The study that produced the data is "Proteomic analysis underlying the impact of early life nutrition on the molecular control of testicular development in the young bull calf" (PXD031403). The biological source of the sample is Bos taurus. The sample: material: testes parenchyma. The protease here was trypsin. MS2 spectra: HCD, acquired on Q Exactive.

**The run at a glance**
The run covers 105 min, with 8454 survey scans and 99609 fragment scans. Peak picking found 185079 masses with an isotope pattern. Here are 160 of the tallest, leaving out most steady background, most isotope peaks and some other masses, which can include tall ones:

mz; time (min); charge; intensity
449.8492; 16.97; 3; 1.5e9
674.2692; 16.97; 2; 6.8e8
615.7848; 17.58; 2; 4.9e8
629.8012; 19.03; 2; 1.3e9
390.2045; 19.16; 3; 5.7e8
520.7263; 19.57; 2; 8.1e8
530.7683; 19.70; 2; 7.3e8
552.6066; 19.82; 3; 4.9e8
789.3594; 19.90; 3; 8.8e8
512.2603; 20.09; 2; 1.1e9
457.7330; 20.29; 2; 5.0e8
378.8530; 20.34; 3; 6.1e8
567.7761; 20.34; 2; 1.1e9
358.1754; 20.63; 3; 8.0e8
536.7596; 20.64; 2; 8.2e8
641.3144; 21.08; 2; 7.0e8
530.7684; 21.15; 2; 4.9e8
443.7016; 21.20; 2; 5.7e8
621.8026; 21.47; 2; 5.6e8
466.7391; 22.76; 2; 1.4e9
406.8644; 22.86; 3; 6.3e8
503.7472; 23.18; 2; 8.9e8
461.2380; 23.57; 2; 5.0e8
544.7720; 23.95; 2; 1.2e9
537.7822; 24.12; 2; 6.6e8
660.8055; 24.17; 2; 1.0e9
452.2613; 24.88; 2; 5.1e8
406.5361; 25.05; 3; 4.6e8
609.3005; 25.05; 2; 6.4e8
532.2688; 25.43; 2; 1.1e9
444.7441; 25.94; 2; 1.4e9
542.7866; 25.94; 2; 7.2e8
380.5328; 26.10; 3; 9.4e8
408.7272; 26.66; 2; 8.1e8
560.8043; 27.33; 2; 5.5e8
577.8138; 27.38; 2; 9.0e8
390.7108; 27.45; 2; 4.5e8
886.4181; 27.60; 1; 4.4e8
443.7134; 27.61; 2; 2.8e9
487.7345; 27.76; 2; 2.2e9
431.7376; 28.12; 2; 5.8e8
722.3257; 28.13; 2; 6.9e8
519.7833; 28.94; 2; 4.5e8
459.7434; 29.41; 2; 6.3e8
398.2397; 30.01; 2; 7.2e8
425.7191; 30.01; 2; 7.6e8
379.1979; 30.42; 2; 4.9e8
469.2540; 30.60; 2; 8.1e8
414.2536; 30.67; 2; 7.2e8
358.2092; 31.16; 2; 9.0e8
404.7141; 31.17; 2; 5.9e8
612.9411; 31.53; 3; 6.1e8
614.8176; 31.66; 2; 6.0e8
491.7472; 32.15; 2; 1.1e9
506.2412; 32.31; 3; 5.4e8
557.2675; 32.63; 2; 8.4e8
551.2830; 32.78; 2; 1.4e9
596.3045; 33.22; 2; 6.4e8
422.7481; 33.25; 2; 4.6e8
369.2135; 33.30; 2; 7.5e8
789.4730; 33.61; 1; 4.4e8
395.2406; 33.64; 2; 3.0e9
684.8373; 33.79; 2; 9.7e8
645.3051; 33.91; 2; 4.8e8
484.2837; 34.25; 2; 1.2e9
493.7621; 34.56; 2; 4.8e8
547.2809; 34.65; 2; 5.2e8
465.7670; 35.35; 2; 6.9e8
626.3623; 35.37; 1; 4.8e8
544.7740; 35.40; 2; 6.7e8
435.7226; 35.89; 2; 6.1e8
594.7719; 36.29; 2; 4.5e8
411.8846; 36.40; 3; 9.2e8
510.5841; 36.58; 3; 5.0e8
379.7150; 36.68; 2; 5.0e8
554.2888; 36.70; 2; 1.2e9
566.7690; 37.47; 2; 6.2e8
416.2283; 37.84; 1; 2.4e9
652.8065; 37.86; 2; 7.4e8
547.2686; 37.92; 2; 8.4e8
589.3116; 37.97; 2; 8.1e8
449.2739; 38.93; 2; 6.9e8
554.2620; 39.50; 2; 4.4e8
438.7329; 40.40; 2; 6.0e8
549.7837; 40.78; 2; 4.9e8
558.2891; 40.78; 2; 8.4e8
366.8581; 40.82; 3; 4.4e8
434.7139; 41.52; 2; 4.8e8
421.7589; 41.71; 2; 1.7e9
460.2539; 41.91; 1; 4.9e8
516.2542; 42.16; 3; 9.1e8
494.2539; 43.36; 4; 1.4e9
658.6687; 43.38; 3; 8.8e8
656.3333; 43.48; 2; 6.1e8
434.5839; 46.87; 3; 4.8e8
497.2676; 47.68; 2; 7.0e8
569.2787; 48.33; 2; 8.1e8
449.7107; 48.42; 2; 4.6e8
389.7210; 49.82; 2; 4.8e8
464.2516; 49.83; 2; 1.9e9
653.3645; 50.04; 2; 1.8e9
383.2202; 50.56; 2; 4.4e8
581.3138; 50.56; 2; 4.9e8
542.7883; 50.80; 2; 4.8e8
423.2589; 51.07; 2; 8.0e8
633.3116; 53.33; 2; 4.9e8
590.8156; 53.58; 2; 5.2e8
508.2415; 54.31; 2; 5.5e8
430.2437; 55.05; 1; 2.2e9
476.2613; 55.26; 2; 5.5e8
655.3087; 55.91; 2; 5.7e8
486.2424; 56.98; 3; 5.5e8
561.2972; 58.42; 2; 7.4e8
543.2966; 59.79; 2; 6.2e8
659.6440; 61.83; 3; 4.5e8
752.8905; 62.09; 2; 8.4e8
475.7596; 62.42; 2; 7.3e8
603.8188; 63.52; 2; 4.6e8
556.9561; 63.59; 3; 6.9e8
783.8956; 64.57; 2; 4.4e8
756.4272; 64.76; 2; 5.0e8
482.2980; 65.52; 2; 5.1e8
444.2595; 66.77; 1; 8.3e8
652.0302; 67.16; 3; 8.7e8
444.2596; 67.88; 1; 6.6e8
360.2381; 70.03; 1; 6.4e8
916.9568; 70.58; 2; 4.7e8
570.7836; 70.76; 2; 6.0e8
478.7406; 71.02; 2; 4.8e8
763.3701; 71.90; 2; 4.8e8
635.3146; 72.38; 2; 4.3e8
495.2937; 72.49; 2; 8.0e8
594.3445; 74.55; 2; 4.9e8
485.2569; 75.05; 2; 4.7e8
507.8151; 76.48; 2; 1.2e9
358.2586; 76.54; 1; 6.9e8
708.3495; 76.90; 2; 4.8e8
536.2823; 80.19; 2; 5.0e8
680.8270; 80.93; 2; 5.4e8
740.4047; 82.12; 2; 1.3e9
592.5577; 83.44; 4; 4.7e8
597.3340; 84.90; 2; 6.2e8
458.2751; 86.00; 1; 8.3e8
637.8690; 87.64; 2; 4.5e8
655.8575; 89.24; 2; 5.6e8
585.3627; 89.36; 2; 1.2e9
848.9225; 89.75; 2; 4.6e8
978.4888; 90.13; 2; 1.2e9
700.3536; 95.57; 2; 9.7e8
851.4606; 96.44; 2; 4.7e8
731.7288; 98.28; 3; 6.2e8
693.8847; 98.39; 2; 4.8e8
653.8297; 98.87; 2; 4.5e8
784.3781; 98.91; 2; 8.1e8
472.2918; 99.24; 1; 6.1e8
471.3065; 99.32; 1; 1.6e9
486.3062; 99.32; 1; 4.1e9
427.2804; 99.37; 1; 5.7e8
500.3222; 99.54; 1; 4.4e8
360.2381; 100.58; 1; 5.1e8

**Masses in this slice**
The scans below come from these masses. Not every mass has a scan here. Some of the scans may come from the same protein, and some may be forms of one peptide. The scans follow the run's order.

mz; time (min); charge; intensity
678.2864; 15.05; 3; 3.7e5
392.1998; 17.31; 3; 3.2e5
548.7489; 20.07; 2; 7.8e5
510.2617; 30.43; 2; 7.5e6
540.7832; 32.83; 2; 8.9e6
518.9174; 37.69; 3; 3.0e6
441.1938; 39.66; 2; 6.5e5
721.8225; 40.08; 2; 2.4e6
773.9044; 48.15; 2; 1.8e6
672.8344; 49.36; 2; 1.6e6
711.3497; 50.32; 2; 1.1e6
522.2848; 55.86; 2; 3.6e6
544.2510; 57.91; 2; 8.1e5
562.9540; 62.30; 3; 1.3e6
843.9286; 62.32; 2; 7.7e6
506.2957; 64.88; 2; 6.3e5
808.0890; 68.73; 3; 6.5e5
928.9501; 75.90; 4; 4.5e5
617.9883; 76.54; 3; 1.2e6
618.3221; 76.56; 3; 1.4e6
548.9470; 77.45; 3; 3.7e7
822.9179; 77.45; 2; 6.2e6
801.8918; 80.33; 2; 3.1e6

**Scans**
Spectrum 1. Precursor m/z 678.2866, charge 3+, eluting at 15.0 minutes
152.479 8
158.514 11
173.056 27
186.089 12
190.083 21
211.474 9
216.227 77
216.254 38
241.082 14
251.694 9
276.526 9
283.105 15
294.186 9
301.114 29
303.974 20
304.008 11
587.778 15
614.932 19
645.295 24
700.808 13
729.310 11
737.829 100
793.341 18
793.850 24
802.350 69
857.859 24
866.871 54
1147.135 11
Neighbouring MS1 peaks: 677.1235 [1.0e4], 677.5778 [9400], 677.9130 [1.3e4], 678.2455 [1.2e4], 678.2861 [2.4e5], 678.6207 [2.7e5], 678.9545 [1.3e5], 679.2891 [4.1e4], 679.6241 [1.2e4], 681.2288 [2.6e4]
Sequence: DGQEEGQDADEEGRNQQK, high
Ions assigned:
152.479 8 unknown
158.514 11 unknown
173.056 27 b2
186.089 12 internal GQ
190.083 21 unknown
211.474 9 unknown
216.227 77 unknown
216.254 38 unknown
241.082 14 unknown
251.694 9 unknown
276.526 9 unknown
283.105 15 b3-18
294.186 9 unknown
301.114 29 b3
303.974 20 unknown
304.008 11 unknown
587.778 15 y10^2
614.932 19 unknown
645.295 24 y11^2
700.808 13 y12-17^2
729.310 11 y13-17^2
737.829 100 y13^2
793.341 18 y14-18^2
793.850 24 unknown
802.350 69 y14^2
857.859 24 y15-18^2
866.871 54 y15^2
1147.135 11 unknown

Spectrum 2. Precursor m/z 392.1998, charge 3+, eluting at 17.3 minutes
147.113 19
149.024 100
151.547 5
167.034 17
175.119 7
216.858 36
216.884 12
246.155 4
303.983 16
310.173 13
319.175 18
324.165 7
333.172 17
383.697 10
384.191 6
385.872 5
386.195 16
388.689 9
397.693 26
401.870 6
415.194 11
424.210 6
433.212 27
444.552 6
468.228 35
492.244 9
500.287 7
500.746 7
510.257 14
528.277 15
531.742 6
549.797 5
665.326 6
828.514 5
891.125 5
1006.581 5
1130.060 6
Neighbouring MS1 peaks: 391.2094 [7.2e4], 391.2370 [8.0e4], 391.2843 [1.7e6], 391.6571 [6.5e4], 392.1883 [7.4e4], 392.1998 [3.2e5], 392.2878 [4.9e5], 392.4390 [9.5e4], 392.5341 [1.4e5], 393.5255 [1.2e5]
Sequence: ERELHEAYK, very high
Ions assigned:
147.113 19 y1
149.024 100 unknown
151.547 5 unknown
167.034 17 unknown
175.119 7 unknown
216.858 36 unknown
216.884 12 unknown
246.155 4 unknown
303.983 16 unknown
310.173 13 y2
319.175 18 unknown
324.165 7 y5^2
333.172 17 b5^2
383.697 10 unknown
384.191 6 unknown
385.872 5 unknown
386.195 16 p-18^3
388.689 9 b6-18^2
397.693 26 b6^2
401.870 6 unknown
415.194 11 b3
424.210 6 b7-18^2
433.212 27 b7^2
444.552 6 unknown
468.228 35 unknown
492.244 9 y4-18
500.287 7 a4
500.746 7 unknown
510.257 14 y4
528.277 15 b4
531.742 6 unknown
549.797 5 unknown
665.326 6 unknown
828.514 5 unknown
891.125 5 unknown
1006.581 5 unknown
1130.060 6 unknown

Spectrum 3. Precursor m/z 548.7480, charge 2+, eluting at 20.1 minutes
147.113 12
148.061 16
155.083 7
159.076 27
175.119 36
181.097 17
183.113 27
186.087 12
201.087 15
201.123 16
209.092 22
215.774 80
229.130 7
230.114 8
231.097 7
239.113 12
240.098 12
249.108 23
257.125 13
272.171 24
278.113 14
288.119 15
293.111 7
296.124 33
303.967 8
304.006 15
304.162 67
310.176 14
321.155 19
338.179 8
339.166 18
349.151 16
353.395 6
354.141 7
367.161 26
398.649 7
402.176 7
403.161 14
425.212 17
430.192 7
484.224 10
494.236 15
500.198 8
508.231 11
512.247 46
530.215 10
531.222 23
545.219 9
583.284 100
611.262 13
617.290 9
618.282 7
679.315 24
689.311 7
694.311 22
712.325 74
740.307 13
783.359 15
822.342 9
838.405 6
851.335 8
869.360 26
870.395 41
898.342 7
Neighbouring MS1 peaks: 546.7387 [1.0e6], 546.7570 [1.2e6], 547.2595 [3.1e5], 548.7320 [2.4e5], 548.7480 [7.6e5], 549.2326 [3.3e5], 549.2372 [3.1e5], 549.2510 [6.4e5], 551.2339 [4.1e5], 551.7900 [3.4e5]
Sequence: EPSAEASSYR, very high
Ions assigned:
147.113 12 unknown
148.061 16 unknown
155.083 7 unknown
159.076 27 unknown
175.119 36 y1
181.097 17 unknown
183.113 27 unknown
186.087 12 unknown
201.087 15 unknown
201.123 16 unknown
209.092 22 b2-18
215.774 80 unknown
229.130 7 unknown
230.114 8 unknown
231.097 7 unknown
239.113 12 unknown
240.098 12 unknown
249.108 23 unknown
257.125 13 unknown
272.171 24 unknown
278.113 14 unknown
288.119 15 internal SAE
293.111 7 unknown
296.124 33 b3-18
303.967 8 unknown
304.006 15 unknown
304.162 67 unknown
310.176 14 unknown
321.155 19 y2-17
338.179 8 y2
339.166 18 unknown
349.151 16 unknown
353.395 6 unknown
354.141 7 unknown
367.161 26 b4-18
398.649 7 unknown
402.176 7 unknown
403.161 14 unknown
425.212 17 y3
430.192 7 unknown
484.224 10 y9^2
494.236 15 y4-18
500.198 8 unknown
508.231 11 unknown
512.247 46 y4
530.215 10 unknown
531.222 23 unknown
545.219 9 unknown
583.284 100 y5
611.262 13 unknown
617.290 9 unknown
618.282 7 unknown
679.315 24 unknown
689.311 7 unknown
694.311 22 y6-18
712.325 74 y6
740.307 13 unknown
783.359 15 y7
822.342 9 unknown
838.405 6 unknown
851.335 8 unknown
869.360 26 unknown
870.395 41 y8
898.342 7 unknown

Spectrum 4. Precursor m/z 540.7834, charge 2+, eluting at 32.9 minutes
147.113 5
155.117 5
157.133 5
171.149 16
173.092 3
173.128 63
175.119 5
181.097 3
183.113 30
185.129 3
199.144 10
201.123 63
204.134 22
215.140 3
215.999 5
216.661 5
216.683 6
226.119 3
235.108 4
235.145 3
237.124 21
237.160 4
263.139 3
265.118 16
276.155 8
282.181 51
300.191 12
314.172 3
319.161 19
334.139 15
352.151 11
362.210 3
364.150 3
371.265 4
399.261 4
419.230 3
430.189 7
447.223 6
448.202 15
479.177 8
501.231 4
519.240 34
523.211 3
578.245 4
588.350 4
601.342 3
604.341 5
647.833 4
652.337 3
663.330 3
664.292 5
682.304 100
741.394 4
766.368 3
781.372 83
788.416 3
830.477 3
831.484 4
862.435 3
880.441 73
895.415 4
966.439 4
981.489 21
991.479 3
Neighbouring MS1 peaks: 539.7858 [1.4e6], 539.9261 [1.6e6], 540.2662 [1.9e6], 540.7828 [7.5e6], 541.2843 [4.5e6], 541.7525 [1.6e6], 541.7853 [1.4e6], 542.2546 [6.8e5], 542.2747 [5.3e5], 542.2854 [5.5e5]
Sequence: VTVVYAEDGK, very high
Ions assigned:
147.113 5 y1
155.117 5 unknown
157.133 5 unknown
171.149 16 internal VV-28
173.092 3 unknown
173.128 63 a2
175.119 5 unknown
181.097 3 unknown
183.113 30 b2-18
185.129 3 unknown
199.144 10 internal VV
201.123 63 b2
204.134 22 y2
215.140 3 unknown
215.999 5 unknown
216.661 5 unknown
216.683 6 unknown
226.119 3 unknown
235.108 4 internal YA
235.145 3 internal VY-28
237.124 21 unknown
237.160 4 unknown
263.139 3 internal VY
265.118 16 unknown
276.155 8 unknown
282.181 51 b3-18
300.191 12 b3
314.172 3 unknown
319.161 19 y3
334.139 15 unknown
352.151 11 unknown
362.210 3 internal VVY
364.150 3 internal YAE
371.265 4 a4
399.261 4 b4
419.230 3 unknown
430.189 7 y4-18
447.223 6 unknown
448.202 15 y4
479.177 8 internal YAED
501.231 4 y5-18
519.240 34 y5
523.211 3 unknown
578.245 4 unknown
588.350 4 unknown
601.342 3 unknown
604.341 5 unknown
647.833 4 unknown
652.337 3 unknown
663.330 3 unknown
664.292 5 y6-18
682.304 100 y6
741.394 4 unknown
766.368 3 unknown
781.372 83 y7
788.416 3 unknown
830.477 3 unknown
831.484 4 unknown
862.435 3 y8-18
880.441 73 y8
895.415 4 unknown
966.439 4 unknown
981.489 21 y9
991.479 3 unknown

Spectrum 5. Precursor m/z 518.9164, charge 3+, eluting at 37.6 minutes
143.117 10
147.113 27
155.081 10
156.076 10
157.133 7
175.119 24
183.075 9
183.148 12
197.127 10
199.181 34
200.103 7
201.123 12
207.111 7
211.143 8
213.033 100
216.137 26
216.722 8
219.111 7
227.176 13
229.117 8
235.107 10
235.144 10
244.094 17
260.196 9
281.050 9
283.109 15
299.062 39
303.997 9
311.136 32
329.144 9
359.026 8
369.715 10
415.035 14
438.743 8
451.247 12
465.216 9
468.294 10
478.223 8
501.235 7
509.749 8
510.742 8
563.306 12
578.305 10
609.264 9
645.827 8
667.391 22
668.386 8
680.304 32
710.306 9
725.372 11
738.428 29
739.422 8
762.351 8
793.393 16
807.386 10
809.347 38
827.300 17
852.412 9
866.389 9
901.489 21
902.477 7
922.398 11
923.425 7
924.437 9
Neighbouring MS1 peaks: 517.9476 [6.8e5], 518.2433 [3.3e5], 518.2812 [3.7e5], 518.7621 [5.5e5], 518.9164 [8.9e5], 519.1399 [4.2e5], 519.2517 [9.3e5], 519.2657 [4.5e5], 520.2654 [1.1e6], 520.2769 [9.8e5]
Sequence: unidentified

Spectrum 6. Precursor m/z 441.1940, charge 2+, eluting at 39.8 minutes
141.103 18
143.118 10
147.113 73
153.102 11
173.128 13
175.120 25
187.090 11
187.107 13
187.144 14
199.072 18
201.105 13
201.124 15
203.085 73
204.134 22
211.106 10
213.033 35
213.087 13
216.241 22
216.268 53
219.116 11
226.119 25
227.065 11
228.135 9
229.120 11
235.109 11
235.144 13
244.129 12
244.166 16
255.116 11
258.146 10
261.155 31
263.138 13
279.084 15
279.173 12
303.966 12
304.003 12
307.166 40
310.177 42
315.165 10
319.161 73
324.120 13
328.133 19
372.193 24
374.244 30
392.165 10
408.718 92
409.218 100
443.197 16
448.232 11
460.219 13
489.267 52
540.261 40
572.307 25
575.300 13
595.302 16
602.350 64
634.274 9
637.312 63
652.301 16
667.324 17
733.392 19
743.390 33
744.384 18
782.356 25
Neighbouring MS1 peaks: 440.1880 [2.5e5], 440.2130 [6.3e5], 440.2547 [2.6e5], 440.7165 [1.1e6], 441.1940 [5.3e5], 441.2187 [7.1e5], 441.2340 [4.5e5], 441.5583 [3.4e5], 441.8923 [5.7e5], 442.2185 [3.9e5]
Sequence: EDPMSFR, high
Ions assigned:
141.103 18 unknown
143.118 10 unknown
147.113 73 unknown
153.102 11 unknown
173.128 13 unknown
175.120 25 y1
187.090 11 unknown
187.107 13 unknown
187.144 14 unknown
199.072 18 unknown
201.105 13 unknown
201.124 15 unknown
203.085 73 unknown
204.134 22 unknown
211.106 10 unknown
213.033 35 unknown
213.087 13 unknown
216.241 22 unknown
216.268 53 unknown
219.116 11 unknown
226.119 25 unknown
227.065 11 b2-18
228.135 9 unknown
229.120 11 unknown
235.109 11 unknown
235.144 13 unknown
244.129 12 unknown
244.166 16 unknown
255.116 11 unknown
258.146 10 unknown
261.155 31 unknown
263.138 13 unknown
279.084 15 unknown
279.173 12 unknown
303.966 12 unknown
304.003 12 unknown
307.166 40 unknown
310.177 42 unknown
315.165 10 unknown
319.161 73 y5^2
324.120 13 b3-18
328.133 19 unknown
372.193 24 unknown
374.244 30 unknown
392.165 10 unknown
408.718 92 unknown
409.218 100 y3
443.197 16 unknown
448.232 11 unknown
460.219 13 unknown
489.267 52 unknown
540.261 40 y4
572.307 25 unknown
575.300 13 unknown
595.302 16 unknown
602.350 64 unknown
634.274 9 unknown
637.312 63 y5
652.301 16 unknown
667.324 17 unknown
733.392 19 unknown
743.390 33 unknown
744.384 18 unknown
782.356 25 unknown
Probably mixed in: M(ox)MLDLNK, 2+, precursor 440.72. Ions: y1 147.113, y2 261.155, b2 279.084, y3 374.244, b3 392.165, y4 489.267, y5 602.350, y6 733.392

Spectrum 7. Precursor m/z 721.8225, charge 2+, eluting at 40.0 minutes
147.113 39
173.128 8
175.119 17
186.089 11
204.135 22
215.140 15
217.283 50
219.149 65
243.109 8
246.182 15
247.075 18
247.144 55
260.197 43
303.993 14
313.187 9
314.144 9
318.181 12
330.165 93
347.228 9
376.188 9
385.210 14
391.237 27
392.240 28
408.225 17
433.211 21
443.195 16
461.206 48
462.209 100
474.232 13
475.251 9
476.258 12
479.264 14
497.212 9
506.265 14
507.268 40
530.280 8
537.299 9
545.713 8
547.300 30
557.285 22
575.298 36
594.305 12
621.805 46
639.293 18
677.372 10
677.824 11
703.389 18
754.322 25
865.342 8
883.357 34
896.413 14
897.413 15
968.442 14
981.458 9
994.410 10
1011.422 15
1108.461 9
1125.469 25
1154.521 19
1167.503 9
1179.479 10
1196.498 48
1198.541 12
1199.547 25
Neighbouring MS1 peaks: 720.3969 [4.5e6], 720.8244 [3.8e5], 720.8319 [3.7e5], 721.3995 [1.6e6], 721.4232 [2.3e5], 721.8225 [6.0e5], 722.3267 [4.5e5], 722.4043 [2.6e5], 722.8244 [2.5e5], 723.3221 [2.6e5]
Sequence: VFANQEDC(cam)AGFGK, very high
Ions assigned:
147.113 39 y1
173.128 8 unknown
175.119 17 unknown
186.089 11 unknown
204.135 22 y2
215.140 15 unknown
217.283 50 unknown
219.149 65 a2
243.109 8 unknown
246.182 15 unknown
247.075 18 unknown
247.144 55 b2
260.197 43 unknown
303.993 14 unknown
313.187 9 unknown
314.144 9 internal ANQ
318.181 12 b3
330.165 93 unknown
347.228 9 unknown
376.188 9 unknown
385.210 14 unknown
391.237 27 unknown
392.240 28 unknown
408.225 17 y4
433.211 21 unknown
443.195 16 unknown
461.206 48 unknown
462.209 100 unknown
474.232 13 unknown
475.251 9 unknown
476.258 12 unknown
479.264 14 y5
497.212 9 y9-18^2
506.265 14 unknown
507.268 40 unknown
530.280 8 unknown
537.299 9 unknown
545.713 8 unknown
547.300 30 unknown
557.285 22 unknown
575.298 36 unknown
594.305 12 unknown
621.805 46 unknown
639.293 18 y6
677.372 10 unknown
677.824 11 unknown
703.389 18 unknown
754.322 25 y7
865.342 8 y8-18
883.357 34 y8
896.413 14 unknown
897.413 15 unknown
968.442 14 unknown
981.458 9 unknown
994.410 10 y9-17
1011.422 15 y9
1108.461 9 unknown
1125.469 25 y10
1154.521 19 unknown
1167.503 9 unknown
1179.479 10 y11-17
1196.498 48 y11
1198.541 12 unknown
1199.547 25 unknown

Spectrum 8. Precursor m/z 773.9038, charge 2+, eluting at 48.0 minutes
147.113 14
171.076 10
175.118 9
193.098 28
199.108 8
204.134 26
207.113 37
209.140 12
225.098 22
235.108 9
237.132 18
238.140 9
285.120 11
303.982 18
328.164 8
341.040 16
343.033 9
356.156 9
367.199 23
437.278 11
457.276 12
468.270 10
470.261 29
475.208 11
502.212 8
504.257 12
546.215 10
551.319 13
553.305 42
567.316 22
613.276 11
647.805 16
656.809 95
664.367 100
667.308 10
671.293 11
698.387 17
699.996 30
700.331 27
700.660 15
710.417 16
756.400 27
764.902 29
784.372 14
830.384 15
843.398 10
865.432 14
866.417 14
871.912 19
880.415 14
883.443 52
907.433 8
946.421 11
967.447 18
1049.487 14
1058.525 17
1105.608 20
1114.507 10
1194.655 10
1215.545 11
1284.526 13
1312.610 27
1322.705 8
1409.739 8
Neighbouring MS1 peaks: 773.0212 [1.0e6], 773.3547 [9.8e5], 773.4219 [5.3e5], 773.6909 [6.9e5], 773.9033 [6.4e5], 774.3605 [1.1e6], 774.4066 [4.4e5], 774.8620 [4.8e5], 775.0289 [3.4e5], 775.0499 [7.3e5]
Sequence: HSQNGFIVPPPPEK, very high
Ions assigned:
147.113 14 y1
171.076 10 unknown
175.118 9 unknown
193.098 28 unknown
199.108 8 unknown
204.134 26 unknown
207.113 37 unknown
209.140 12 unknown
225.098 22 b2
235.108 9 unknown
237.132 18 unknown
238.140 9 unknown
285.120 11 unknown
303.982 18 unknown
328.164 8 unknown
341.040 16 unknown
343.033 9 unknown
356.156 9 unknown
367.199 23 unknown
437.278 11 unknown
457.276 12 unknown
468.270 10 unknown
470.261 29 y4
475.208 11 unknown
502.212 8 unknown
504.257 12 unknown
546.215 10 unknown
551.319 13 unknown
553.305 42 unknown
567.316 22 y5
613.276 11 unknown
647.805 16 unknown
656.809 95 unknown
664.367 100 y6
667.308 10 unknown
671.293 11 b6
698.387 17 unknown
699.996 30 unknown
700.331 27 unknown
700.660 15 unknown
710.417 16 unknown
756.400 27 unknown
764.902 29 p-18^2
784.372 14 b7
830.384 15 unknown
843.398 10 unknown
865.432 14 b8-18
866.417 14 b8-17
871.912 19 unknown
880.415 14 unknown
883.443 52 b8
907.433 8 unknown
946.421 11 unknown
967.447 18 unknown
1049.487 14 unknown
1058.525 17 unknown
1105.608 20 unknown
1114.507 10 unknown
1194.655 10 y11
1215.545 11 unknown
1284.526 13 unknown
1312.610 27 unknown
1322.705 8 y12
1409.739 8 y13

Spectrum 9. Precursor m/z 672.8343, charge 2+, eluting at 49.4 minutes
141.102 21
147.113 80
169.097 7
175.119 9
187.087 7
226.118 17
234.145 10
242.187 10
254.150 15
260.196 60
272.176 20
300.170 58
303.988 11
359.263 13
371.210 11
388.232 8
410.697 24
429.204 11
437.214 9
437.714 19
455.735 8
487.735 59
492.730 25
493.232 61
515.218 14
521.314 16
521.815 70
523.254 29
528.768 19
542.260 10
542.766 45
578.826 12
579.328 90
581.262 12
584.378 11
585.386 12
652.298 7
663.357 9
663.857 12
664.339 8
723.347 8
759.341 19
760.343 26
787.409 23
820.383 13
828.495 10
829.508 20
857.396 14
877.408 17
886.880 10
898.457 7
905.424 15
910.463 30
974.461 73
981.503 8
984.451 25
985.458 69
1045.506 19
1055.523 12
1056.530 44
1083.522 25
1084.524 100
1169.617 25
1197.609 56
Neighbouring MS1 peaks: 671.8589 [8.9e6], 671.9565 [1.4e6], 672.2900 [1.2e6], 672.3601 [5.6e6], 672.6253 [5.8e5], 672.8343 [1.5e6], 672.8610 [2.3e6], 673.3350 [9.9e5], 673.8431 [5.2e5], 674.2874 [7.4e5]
Sequence: LWAPGPAAADM(ox)TK, very high
Ions assigned:
141.102 21 unknown
147.113 80 y1
169.097 7 unknown
175.119 9 unknown
187.087 7 unknown
226.118 17 internal APG
234.145 10 unknown
242.187 10 unknown
254.150 15 unknown
260.196 60 unknown
272.176 20 a2
300.170 58 b2
303.988 11 unknown
359.263 13 unknown
371.210 11 b3
388.232 8 unknown
410.697 24 y8^2
429.204 11 unknown
437.214 9 unknown
437.714 19 unknown
455.735 8 y10-64^2
487.735 59 y10^2
492.730 25 unknown
493.232 61 unknown
515.218 14 unknown
521.314 16 unknown
521.815 70 unknown
523.254 29 y11^2
528.768 19 unknown
542.260 10 unknown
542.766 45 unknown
578.826 12 unknown
579.328 90 unknown
581.262 12 y5
584.378 11 unknown
585.386 12 unknown
652.298 7 y6
663.357 9 unknown
663.857 12 unknown
664.339 8 unknown
723.347 8 unknown
759.341 19 unknown
760.343 26 unknown
787.409 23 unknown
820.383 13 y8
828.495 10 unknown
829.508 20 unknown
857.396 14 unknown
877.408 17 y9
886.880 10 unknown
898.457 7 unknown
905.424 15 unknown
910.463 30 y10-64
974.461 73 y10
981.503 8 y11-64
984.451 25 unknown
985.458 69 unknown
1045.506 19 y11
1055.523 12 unknown
1056.530 44 unknown
1083.522 25 unknown
1084.524 100 unknown
1169.617 25 unknown
1197.609 56 unknown

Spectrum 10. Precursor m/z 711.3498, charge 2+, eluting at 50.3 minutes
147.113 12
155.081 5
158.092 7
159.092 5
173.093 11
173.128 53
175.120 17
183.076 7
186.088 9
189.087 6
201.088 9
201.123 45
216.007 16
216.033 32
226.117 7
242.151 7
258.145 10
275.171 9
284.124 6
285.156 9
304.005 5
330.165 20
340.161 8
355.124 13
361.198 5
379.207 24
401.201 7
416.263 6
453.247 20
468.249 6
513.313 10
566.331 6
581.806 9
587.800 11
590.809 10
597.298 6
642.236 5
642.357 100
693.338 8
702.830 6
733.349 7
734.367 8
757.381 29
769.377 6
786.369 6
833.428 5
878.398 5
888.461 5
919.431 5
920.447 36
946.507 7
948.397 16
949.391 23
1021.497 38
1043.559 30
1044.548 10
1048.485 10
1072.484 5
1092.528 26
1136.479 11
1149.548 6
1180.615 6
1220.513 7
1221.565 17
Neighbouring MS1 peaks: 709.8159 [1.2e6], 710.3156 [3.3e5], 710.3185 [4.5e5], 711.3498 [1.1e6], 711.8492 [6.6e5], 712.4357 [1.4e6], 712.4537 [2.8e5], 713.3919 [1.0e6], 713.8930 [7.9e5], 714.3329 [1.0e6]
Sequence: SLEATYDPELQR, very high
Ions assigned:
147.113 12 unknown
155.081 5 internal AT-18
158.092 7 y1-17
159.092 5 unknown
173.093 11 internal AT
173.128 53 a2
175.120 17 y1
183.076 7 internal EA-18
186.088 9 unknown
189.087 6 unknown
201.088 9 internal EA
201.123 45 b2
216.007 16 unknown
216.033 32 unknown
226.117 7 unknown
242.151 7 internal LQ
258.145 10 unknown
275.171 9 unknown
284.124 6 unknown
285.156 9 unknown
304.005 5 unknown
330.165 20 b3
340.161 8 unknown
355.124 13 unknown
361.198 5 unknown
379.207 24 unknown
401.201 7 b4
416.263 6 y3
453.247 20 unknown
468.249 6 unknown
513.313 10 unknown
566.331 6 unknown
581.806 9 unknown
587.800 11 unknown
590.809 10 unknown
597.298 6 unknown
642.236 5 unknown
642.357 100 y5
693.338 8 unknown
702.830 6 p-17^2
733.349 7 unknown
734.367 8 unknown
757.381 29 y6
769.377 6 unknown
786.369 6 unknown
833.428 5 unknown
878.398 5 unknown
888.461 5 unknown
919.431 5 unknown
920.447 36 y7
946.507 7 unknown
948.397 16 unknown
949.391 23 unknown
1021.497 38 y8
1043.559 30 unknown
1044.548 10 unknown
1048.485 10 unknown
1072.484 5 unknown
1092.528 26 y9
1136.479 11 unknown
1149.548 6 unknown
1180.615 6 unknown
1220.513 7 unknown
1221.565 17 y10

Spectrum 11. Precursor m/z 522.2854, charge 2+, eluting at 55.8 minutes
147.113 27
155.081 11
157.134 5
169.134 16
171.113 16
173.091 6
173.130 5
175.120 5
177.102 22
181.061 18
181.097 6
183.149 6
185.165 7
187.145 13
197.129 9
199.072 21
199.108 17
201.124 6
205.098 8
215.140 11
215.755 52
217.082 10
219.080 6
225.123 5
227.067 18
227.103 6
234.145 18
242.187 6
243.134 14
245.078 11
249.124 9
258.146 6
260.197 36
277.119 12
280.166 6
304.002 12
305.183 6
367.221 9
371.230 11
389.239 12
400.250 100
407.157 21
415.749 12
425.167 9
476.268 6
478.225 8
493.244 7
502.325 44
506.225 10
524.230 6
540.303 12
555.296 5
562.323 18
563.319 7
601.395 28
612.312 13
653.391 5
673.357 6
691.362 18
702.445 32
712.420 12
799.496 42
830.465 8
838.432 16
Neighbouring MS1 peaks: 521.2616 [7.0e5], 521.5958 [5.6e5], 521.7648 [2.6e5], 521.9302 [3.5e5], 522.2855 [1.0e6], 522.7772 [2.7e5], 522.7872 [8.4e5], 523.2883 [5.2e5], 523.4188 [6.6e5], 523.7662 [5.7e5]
Sequence: EDPTVLELK, very high
Ions assigned:
147.113 27 y1
155.081 11 unknown
157.134 5 unknown
169.134 16 unknown
171.113 16 internal PT-28
173.091 6 unknown
173.130 5 internal TV-28
175.120 5 unknown
177.102 22 unknown
181.061 18 unknown
181.097 6 internal PT-18
183.149 6 unknown
185.165 7 unknown
187.145 13 unknown
197.129 9 unknown
199.072 21 unknown
199.108 17 internal PT
201.124 6 internal TV
205.098 8 unknown
215.140 11 internal LE-28
215.755 52 unknown
217.082 10 a2
219.080 6 unknown
225.123 5 internal LE-18
227.067 18 b2-18
227.103 6 unknown
234.145 18 unknown
242.187 6 y2-18
243.134 14 internal LE
245.078 11 b2
249.124 9 unknown
258.146 6 unknown
260.197 36 y2
277.119 12 unknown
280.166 6 unknown
304.002 12 unknown
305.183 6 unknown
367.221 9 unknown
371.230 11 y3-18
389.239 12 y3
400.250 100 y7^2
407.157 21 unknown
415.749 12 unknown
425.167 9 b4-18
476.268 6 unknown
478.225 8 unknown
493.244 7 unknown
502.325 44 y4
506.225 10 unknown
524.230 6 b5-18
540.303 12 internal PTVLE
555.296 5 unknown
562.323 18 unknown
563.319 7 unknown
601.395 28 y5
612.312 13 unknown
653.391 5 internal PTVLEL
673.357 6 unknown
691.362 18 unknown
702.445 32 y6
712.420 12 unknown
799.496 42 y7
830.465 8 unknown
838.432 16 unknown
Probably mixed in: GFFEGSIASK, 2+, precursor 521.76. Ions: b2 205.098, y2 234.145, y3 305.183, y6 562.323, y7 691.362, y8 838.432

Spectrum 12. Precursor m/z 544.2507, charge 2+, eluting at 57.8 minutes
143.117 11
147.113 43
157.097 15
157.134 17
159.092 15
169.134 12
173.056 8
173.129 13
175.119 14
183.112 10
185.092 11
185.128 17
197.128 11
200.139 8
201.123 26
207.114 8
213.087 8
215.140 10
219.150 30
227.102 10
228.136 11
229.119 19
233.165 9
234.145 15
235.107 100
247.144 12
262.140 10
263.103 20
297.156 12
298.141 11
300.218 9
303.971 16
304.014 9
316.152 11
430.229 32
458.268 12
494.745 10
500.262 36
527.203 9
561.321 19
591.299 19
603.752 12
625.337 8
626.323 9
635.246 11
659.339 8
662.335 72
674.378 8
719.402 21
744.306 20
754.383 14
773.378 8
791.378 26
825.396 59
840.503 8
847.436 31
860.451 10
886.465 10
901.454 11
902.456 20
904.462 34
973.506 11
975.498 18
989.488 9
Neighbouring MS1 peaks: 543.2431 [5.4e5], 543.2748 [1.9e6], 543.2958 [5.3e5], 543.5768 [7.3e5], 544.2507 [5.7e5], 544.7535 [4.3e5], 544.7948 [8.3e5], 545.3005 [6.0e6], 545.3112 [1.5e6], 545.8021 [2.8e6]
Sequence: DFYADLESK, very high
Ions assigned:
143.117 11 unknown
147.113 43 y1
157.097 15 unknown
157.134 17 unknown
159.092 15 unknown
169.134 12 unknown
173.056 8 unknown
173.129 13 unknown
175.119 14 unknown
183.112 10 unknown
185.092 11 unknown
185.128 17 unknown
197.128 11 unknown
200.139 8 unknown
201.123 26 unknown
207.114 8 unknown
213.087 8 unknown
215.140 10 unknown
219.150 30 unknown
227.102 10 unknown
228.136 11 unknown
229.119 19 unknown
233.165 9 unknown
234.145 15 y2
235.107 100 a2
247.144 12 unknown
262.140 10 unknown
263.103 20 b2
297.156 12 unknown
298.141 11 unknown
300.218 9 unknown
303.971 16 unknown
304.014 9 unknown
316.152 11 unknown
430.229 32 unknown
458.268 12 unknown
494.745 10 unknown
500.262 36 unknown
527.203 9 unknown
561.321 19 unknown
591.299 19 y5
603.752 12 unknown
625.337 8 unknown
626.323 9 unknown
635.246 11 unknown
659.339 8 unknown
662.335 72 y6
674.378 8 unknown
719.402 21 unknown
744.306 20 unknown
754.383 14 unknown
773.378 8 unknown
791.378 26 unknown
825.396 59 y7
840.503 8 unknown
847.436 31 unknown
860.451 10 unknown
886.465 10 unknown
901.454 11 unknown
902.456 20 unknown
904.462 34 unknown
973.506 11 unknown
975.498 18 unknown
989.488 9 unknown

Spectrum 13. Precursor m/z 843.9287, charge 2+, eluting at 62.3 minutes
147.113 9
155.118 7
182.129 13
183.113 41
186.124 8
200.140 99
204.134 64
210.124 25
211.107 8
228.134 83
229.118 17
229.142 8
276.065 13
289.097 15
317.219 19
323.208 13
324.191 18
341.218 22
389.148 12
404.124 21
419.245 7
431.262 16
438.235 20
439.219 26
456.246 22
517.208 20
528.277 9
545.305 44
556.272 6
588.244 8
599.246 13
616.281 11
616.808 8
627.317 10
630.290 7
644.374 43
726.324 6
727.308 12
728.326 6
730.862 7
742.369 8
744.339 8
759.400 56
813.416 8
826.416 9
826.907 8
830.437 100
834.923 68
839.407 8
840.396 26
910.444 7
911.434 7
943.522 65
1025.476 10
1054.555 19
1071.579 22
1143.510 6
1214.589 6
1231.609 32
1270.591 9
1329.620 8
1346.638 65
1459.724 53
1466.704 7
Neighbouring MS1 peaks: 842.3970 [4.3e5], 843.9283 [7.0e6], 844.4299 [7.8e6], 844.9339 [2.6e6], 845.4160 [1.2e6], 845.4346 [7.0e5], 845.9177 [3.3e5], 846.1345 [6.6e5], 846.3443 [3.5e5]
Sequence: QVIDC(cam)QLADVNNIGK, very high
Ions assigned:
147.113 9 y1
155.118 7 unknown
182.129 13 unknown
183.113 41 unknown
186.124 8 y2-18
200.140 99 a2
204.134 64 y2
210.124 25 b2-18
211.107 8 b2-17
228.134 83 b2
229.118 17 internal ID
229.142 8 unknown
276.065 13 internal DC(cam)
289.097 15 internal C(cam)Q
317.219 19 y3
323.208 13 b3-18
324.191 18 b3-17
341.218 22 b3
389.148 12 internal IDC(cam)
404.124 21 internal DC(cam)Q
419.245 7 unknown
431.262 16 y4
438.235 20 b4-18
439.219 26 b4-17
456.246 22 b4
517.208 20 internal IDC(cam)Q
528.277 9 y5-17
545.305 44 y5
556.272 6 unknown
588.244 8 unknown
599.246 13 b5-17
616.281 11 b5
616.808 8 unknown
627.317 10 unknown
630.290 7 unknown
644.374 43 y6
726.324 6 b6-18
727.308 12 b6-17
728.326 6 unknown
730.862 7 unknown
742.369 8 y7-17
744.339 8 b6
759.400 56 y7
813.416 8 y8-17
826.416 9 unknown
826.907 8 unknown
830.437 100 y8
834.923 68 p-18^2
839.407 8 b7-18
840.396 26 b7-17
910.444 7 b8-18
911.434 7 b8-17
943.522 65 y9
1025.476 10 b9-18
1054.555 19 y10-17
1071.579 22 y10
1143.510 6 unknown
1214.589 6 y11-17
1231.609 32 y11
1270.591 9 unknown
1329.620 8 y12-17
1346.638 65 y12
1459.724 53 y13
1466.704 7 b13-17

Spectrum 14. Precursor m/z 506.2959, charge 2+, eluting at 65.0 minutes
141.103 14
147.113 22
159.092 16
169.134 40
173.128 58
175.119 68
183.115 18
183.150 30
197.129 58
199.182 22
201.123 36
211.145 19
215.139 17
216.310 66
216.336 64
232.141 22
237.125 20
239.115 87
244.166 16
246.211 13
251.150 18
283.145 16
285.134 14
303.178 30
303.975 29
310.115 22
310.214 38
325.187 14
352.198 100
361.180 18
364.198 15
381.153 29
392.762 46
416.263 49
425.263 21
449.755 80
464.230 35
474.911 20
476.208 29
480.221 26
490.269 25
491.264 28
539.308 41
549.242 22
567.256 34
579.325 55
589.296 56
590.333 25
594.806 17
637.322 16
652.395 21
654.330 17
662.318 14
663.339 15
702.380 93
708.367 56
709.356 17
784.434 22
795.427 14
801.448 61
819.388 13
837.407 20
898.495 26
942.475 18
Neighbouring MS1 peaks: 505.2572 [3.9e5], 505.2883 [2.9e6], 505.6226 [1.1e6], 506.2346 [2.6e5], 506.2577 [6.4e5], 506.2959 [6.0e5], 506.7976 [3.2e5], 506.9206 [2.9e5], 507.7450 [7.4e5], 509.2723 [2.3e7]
Sequence: LPVLLDEGR, very high
Ions assigned:
141.103 14 unknown
147.113 22 unknown
159.092 16 unknown
169.134 40 unknown
173.128 58 unknown
175.119 68 y1
183.115 18 unknown
183.150 30 a2
197.129 58 unknown
199.182 22 unknown
201.123 36 unknown
211.145 19 b2
215.139 17 unknown
216.310 66 unknown
216.336 64 unknown
232.141 22 y2
237.125 20 unknown
239.115 87 unknown
244.166 16 unknown
246.211 13 unknown
251.150 18 unknown
283.145 16 unknown
285.134 14 unknown
303.178 30 unknown
303.975 29 unknown
310.115 22 unknown
310.214 38 b3
325.187 14 unknown
352.198 100 unknown
361.180 18 y3
364.198 15 unknown
381.153 29 unknown
392.762 46 unknown
416.263 49 unknown
425.263 21 unknown
449.755 80 y8^2
464.230 35 unknown
474.911 20 unknown
476.208 29 y4
480.221 26 unknown
490.269 25 unknown
491.264 28 unknown
539.308 41 unknown
549.242 22 unknown
567.256 34 unknown
579.325 55 unknown
589.296 56 y5
590.333 25 unknown
594.806 17 unknown
637.322 16 unknown
652.395 21 unknown
654.330 17 unknown
662.318 14 unknown
663.339 15 unknown
702.380 93 y6
708.367 56 unknown
709.356 17 unknown
784.434 22 unknown
795.427 14 unknown
801.448 61 y7
819.388 13 unknown
837.407 20 unknown
898.495 26 y8
942.475 18 unknown

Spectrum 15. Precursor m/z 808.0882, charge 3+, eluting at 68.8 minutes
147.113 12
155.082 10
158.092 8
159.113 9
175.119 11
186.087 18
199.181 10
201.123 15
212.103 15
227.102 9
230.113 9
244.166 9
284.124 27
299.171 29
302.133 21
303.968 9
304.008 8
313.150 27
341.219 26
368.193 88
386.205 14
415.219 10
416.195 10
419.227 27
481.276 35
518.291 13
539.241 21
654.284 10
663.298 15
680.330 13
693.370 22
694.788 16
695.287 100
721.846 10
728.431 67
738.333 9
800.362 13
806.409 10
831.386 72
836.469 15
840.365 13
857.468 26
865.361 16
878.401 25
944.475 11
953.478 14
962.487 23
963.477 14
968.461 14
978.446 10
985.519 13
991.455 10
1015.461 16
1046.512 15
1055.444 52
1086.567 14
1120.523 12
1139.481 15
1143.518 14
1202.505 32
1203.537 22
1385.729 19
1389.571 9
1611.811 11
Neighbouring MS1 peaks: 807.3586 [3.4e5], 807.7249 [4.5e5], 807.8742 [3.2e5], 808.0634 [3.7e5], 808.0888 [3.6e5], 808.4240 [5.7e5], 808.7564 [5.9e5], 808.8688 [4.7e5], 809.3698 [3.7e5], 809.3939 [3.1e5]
Sequence: NALSIPNTPEPTTTQEPLVGSQK, very high
Ions assigned:
147.113 12 y1
155.082 10 unknown
158.092 8 a2
159.113 9 unknown
175.119 11 unknown
186.087 18 b2
199.181 10 unknown
201.123 15 unknown
212.103 15 unknown
227.102 9 unknown
230.113 9 unknown
244.166 9 unknown
284.124 27 unknown
299.171 29 b3
302.133 21 unknown
303.968 9 unknown
304.008 8 unknown
313.150 27 internal PNT
341.219 26 unknown
368.193 88 b4-18
386.205 14 b4
415.219 10 unknown
416.195 10 unknown
419.227 27 y4
481.276 35 b5-18
518.291 13 y5
539.241 21 unknown
654.284 10 unknown
663.298 15 unknown
680.330 13 unknown
693.370 22 y13^2
694.788 16 unknown
695.287 100 unknown
721.846 10 unknown
728.431 67 y7
738.333 9 unknown
800.362 13 unknown
806.409 10 y15^2
831.386 72 unknown
836.469 15 unknown
840.365 13 unknown
857.468 26 y8
865.361 16 unknown
878.401 25 unknown
944.475 11 unknown
953.478 14 y18-18^2
962.487 23 y18^2
963.477 14 unknown
968.461 14 unknown
978.446 10 unknown
985.519 13 y9
991.455 10 unknown
1015.461 16 unknown
1046.512 15 unknown
1055.444 52 unknown
1086.567 14 y10
1120.523 12 unknown
1139.481 15 unknown
1143.518 14 unknown
1202.505 32 unknown
1203.537 22 unknown
1385.729 19 y13
1389.571 9 unknown
1611.811 11 y15

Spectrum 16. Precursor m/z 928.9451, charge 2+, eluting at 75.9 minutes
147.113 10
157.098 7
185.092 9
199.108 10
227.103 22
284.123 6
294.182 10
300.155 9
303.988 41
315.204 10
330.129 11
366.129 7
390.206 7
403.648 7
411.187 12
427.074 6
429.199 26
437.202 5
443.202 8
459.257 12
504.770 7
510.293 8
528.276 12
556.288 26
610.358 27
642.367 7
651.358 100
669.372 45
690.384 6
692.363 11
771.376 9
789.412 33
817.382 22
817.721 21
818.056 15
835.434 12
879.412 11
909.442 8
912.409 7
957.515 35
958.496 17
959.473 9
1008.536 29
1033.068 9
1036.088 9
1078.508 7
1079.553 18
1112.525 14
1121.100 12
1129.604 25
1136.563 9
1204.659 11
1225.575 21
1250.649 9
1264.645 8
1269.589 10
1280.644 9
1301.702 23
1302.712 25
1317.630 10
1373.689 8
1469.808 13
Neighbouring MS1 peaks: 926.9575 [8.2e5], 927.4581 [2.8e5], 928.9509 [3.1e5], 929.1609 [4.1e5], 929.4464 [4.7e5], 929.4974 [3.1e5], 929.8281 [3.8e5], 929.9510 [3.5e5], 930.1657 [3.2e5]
Sequence: none found

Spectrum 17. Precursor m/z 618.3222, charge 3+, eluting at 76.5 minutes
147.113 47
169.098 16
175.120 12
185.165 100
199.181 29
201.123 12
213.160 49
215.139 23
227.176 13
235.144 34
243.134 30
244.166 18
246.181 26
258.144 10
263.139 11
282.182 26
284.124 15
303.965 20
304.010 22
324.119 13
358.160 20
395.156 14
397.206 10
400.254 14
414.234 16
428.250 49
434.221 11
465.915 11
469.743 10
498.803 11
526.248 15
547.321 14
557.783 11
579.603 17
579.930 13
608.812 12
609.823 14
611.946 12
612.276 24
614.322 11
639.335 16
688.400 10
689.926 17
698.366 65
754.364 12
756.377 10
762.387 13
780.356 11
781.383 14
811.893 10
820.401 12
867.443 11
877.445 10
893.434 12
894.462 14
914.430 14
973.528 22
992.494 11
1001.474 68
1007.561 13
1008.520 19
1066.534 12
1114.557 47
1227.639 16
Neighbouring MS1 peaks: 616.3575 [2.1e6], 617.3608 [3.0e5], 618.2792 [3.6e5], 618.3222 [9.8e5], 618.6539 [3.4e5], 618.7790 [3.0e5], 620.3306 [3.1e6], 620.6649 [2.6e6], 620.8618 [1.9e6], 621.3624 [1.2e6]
Sequence: VLEDPALLSDDHFGPVK selected as M+1, very high
Ions assigned:
147.113 47 y1
169.098 16 unknown
175.120 12 unknown
185.165 100 a2
199.181 29 unknown
201.123 12 unknown
213.160 49 b2
215.139 23 unknown
227.176 13 unknown
235.144 34 unknown
243.134 30 unknown
244.166 18 unknown
246.181 26 y2
258.144 10 unknown
263.139 11 unknown
282.182 26 internal PAL
284.124 15 internal DPA
303.965 20 unknown
304.010 22 unknown
324.119 13 unknown
358.160 20 internal LED
395.156 14 unknown
397.206 10 internal DPAL
400.254 14 y4
414.234 16 unknown
428.250 49 unknown
434.221 11 unknown
465.915 11 unknown
469.743 10 unknown
498.803 11 unknown
526.248 15 unknown
547.321 14 y5
557.783 11 y10^2
579.603 17 unknown
579.930 13 unknown
608.812 12 unknown
609.823 14 unknown
611.946 12 unknown
612.276 24 unknown
614.322 11 y11^2
639.335 16 unknown
688.400 10 unknown
689.926 17 unknown
698.366 65 y13^2
754.364 12 unknown
756.377 10 unknown
762.387 13 unknown
780.356 11 unknown
781.383 14 unknown
811.893 10 y15-17^2
820.401 12 y15^2
867.443 11 unknown
877.445 10 unknown
893.434 12 unknown
894.462 14 unknown
914.430 14 y8
973.528 22 unknown
992.494 11 unknown
1001.474 68 y9
1007.561 13 unknown
1008.520 19 unknown
1066.534 12 unknown
1114.557 47 y10
1227.639 16 y11

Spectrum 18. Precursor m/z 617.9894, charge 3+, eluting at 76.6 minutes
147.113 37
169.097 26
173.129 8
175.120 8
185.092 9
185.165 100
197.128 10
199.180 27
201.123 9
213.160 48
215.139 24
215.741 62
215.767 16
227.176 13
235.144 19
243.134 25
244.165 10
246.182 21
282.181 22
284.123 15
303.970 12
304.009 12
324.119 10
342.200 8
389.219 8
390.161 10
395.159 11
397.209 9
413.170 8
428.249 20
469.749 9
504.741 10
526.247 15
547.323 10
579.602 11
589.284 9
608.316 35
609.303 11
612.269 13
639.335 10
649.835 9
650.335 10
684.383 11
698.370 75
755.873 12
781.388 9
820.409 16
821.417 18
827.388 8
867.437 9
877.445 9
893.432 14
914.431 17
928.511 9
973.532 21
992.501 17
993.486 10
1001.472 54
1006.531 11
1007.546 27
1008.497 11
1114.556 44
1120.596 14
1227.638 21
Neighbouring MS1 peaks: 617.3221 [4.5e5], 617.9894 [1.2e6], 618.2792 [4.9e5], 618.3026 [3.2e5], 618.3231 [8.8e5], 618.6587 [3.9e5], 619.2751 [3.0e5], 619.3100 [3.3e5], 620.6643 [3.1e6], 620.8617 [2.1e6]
Sequence: VLEDPALLSDDHFGPVK, very high
Ions assigned:
147.113 37 y1
169.097 26 internal PA
173.129 8 internal LS-28
175.120 8 unknown
185.092 9 unknown
185.165 100 a2
197.128 10 internal PV
199.180 27 internal LL-28
201.123 9 internal LS
213.160 48 b2
215.139 24 internal LE-28
215.741 62 unknown
215.767 16 unknown
227.176 13 internal LL
235.144 19 unknown
243.134 25 internal LE
244.165 10 unknown
246.182 21 y2
282.181 22 internal PAL
284.123 15 internal DPA
303.970 12 unknown
304.009 12 unknown
324.119 10 unknown
342.200 8 b3
389.219 8 unknown
390.161 10 unknown
395.159 11 unknown
397.209 9 internal DPAL
413.170 8 internal EDPA
428.249 20 unknown
469.749 9 unknown
504.741 10 unknown
526.247 15 unknown
547.323 10 y5
579.602 11 unknown
589.284 9 unknown
608.316 35 unknown
609.303 11 unknown
612.269 13 unknown
639.335 10 unknown
649.835 9 y12^2
650.335 10 y12^2+i
684.383 11 y6
698.370 75 y13^2
755.873 12 y14^2
781.388 9 y7-18
820.409 16 y15^2
821.417 18 unknown
827.388 8 unknown
867.437 9 unknown
877.445 9 unknown
893.432 14 unknown
914.431 17 y8
928.511 9 unknown
973.532 21 unknown
992.501 17 unknown
993.486 10 unknown
1001.472 54 y9
1006.531 11 unknown
1007.546 27 unknown
1008.497 11 unknown
1114.556 44 y10
1120.596 14 unknown
1227.638 21 y11

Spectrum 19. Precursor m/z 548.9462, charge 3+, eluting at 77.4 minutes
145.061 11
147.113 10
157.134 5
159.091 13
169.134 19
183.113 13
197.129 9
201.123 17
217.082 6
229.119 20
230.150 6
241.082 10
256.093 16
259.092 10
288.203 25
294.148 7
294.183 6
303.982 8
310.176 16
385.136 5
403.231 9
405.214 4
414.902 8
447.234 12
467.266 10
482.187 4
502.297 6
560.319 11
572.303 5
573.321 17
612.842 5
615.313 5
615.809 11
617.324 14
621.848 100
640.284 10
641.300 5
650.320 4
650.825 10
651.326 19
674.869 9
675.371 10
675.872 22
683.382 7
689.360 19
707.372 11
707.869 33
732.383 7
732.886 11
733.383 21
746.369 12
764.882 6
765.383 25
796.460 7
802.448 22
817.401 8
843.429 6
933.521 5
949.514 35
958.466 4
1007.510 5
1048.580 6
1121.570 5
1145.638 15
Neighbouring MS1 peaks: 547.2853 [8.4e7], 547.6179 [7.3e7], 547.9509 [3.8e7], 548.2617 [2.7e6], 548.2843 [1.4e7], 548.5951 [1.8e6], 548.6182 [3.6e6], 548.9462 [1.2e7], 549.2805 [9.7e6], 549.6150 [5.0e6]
Sequence: GSEEPPVFLEIHYK, very high
Ions assigned:
145.061 11 b2
147.113 10 y1
157.134 5 unknown
159.091 13 unknown
169.134 19 unknown
183.113 13 unknown
197.129 9 unknown
201.123 17 unknown
217.082 6 unknown
229.119 20 unknown
230.150 6 unknown
241.082 10 unknown
256.093 16 b3-18
259.092 10 unknown
288.203 25 unknown
294.148 7 unknown
294.183 6 internal PPV
303.982 8 unknown
310.176 16 y2
385.136 5 b4-18
403.231 9 unknown
405.214 4 unknown
414.902 8 unknown
447.234 12 y3
467.266 10 unknown
482.187 4 b5-18
502.297 6 unknown
560.319 11 y4
572.303 5 unknown
573.321 17 y9^2
612.842 5 y10-18^2
615.313 5 unknown
615.809 11 unknown
617.324 14 unknown
621.848 100 y10^2
640.284 10 unknown
641.300 5 unknown
650.320 4 unknown
650.825 10 unknown
651.326 19 unknown
674.869 9 unknown
675.371 10 unknown
675.872 22 unknown
683.382 7 unknown
689.360 19 y5
707.372 11 unknown
707.869 33 unknown
732.383 7 unknown
732.886 11 unknown
733.383 21 unknown
746.369 12 unknown
764.882 6 unknown
765.383 25 unknown
796.460 7 unknown
802.448 22 y6
817.401 8 unknown
843.429 6 unknown
933.521 5 unknown
949.514 35 y7
958.466 4 unknown
1007.510 5 unknown
1048.580 6 y8
1121.570 5 unknown
1145.638 15 y9

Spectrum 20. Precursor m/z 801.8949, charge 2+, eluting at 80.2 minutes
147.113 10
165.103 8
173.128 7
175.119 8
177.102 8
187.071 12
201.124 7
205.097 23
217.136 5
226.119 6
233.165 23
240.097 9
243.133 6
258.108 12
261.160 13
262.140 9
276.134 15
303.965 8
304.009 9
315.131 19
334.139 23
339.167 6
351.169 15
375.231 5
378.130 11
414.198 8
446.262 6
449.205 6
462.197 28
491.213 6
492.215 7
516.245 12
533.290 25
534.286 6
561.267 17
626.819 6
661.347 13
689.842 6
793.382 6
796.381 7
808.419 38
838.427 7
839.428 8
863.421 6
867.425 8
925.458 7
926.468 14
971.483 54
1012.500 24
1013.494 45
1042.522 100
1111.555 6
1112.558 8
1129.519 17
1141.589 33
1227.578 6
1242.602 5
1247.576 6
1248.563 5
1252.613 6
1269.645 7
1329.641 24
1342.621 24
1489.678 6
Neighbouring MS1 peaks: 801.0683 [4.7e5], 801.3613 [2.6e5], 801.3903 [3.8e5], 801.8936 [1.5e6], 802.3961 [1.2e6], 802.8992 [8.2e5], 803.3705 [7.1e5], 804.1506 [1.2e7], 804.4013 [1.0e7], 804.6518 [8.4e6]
Sequence: FGEQVAYFQSALDK, very high
Ions assigned:
147.113 10 y1
165.103 8 unknown
173.128 7 unknown
175.119 8 unknown
177.102 8 a2
187.071 12 internal GE
201.124 7 unknown
205.097 23 b2
217.136 5 unknown
226.119 6 unknown
233.165 23 unknown
240.097 9 internal EQ-18
243.133 6 unknown
258.108 12 internal EQ
261.160 13 unknown
262.140 9 y2
276.134 15 internal FQ
303.965 8 unknown
304.009 9 unknown
315.131 19 internal GEQ
334.139 23 b3
339.167 6 unknown
351.169 15 unknown
375.231 5 unknown
378.130 11 unknown
414.198 8 internal GEQV
446.262 6 y4
449.205 6 unknown
462.197 28 b4
491.213 6 unknown
492.215 7 unknown
516.245 12 unknown
533.290 25 y5
534.286 6 unknown
561.267 17 b5
626.819 6 y11-17^2
661.347 13 y6
689.842 6 unknown
793.382 6 p-17^2
796.381 7 unknown
808.419 38 y7
838.427 7 unknown
839.428 8 unknown
863.421 6 unknown
867.425 8 unknown
925.458 7 unknown
926.468 14 unknown
971.483 54 y8
1012.500 24 unknown
1013.494 45 unknown
1042.522 100 y9
1111.555 6 unknown
1112.558 8 unknown
1129.519 17 unknown
1141.589 33 y10
1227.578 6 unknown
1242.602 5 unknown
1247.576 6 unknown
1248.563 5 unknown
1252.613 6 y11-17
1269.645 7 y11
1329.641 24 unknown
1342.621 24 unknown
1489.678 6 unknown

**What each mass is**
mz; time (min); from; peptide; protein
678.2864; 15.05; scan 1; DGQEEGQDADEEGRNQQK; GOLM1
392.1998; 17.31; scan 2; ERELHEAYK; LIMCH1
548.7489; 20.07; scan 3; EPSAEASSYR; NADK
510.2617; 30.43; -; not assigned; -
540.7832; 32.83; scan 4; VTVVYAEDGK; PON1
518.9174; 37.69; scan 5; not assigned; -
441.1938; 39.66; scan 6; EDPMSFR; SEC23B
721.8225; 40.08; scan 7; VFANQEDC(cam)AGFGK; a variant or close relative of MGST1
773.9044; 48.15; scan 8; HSQNGFIVPPPPEK; SNX1
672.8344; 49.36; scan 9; LWAPGPAAADM(ox)TK; LAP3
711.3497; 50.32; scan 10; SLEATYDPELQR; DHRSX
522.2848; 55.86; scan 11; EDPTVLELK; PON1
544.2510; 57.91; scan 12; DFYADLESK; PTPN23
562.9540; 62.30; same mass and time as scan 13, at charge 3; QVIDC(cam)QLADVNNIGK; LAP3
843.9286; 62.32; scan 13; QVIDC(cam)QLADVNNIGK; LAP3
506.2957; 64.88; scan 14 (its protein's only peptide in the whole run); LPVLLDEGR; FCGBP (rests on one peptide)
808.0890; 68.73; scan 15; NALSIPNTPEPTTTQEPLVGSQK; BBX
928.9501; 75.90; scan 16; not assigned; -
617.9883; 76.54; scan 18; VLEDPALLSDDHFGPVK; NADK
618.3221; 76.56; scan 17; VLEDPALLSDDHFGPVK selected as M+1; NADK
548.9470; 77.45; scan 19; GSEEPPVFLEIHYK; LAP3
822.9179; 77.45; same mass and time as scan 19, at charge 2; GSEEPPVFLEIHYK; LAP3
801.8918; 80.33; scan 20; FGEQVAYFQSALDK; PTPN23

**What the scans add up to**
- Scans 3, 17 and 18: 2 peptides of NAD kinase (NADK, F1MCL6). These scans cover residues 53-62 and 183-199 of its 495 residues.
- Scans 4 and 11: 2 peptides of Paraoxonase (PON1, Q2KIW1). These scans cover residues 93-101 and 317-326 of its 355 residues.
- Scans 9, 13 and 19: 3 peptides of Cytosol aminopeptidase (LAP3, P00727). These scans cover residues 22-34, 254-267 and 441-455 of its 519 residues.
- Scans 12 and 20: 2 peptides of Tyrosine-protein phosphatase non-receptor type 23 (PTPN23, E1BIU7). These scans cover residues 266-279 and 677-685 of its 1617 residues.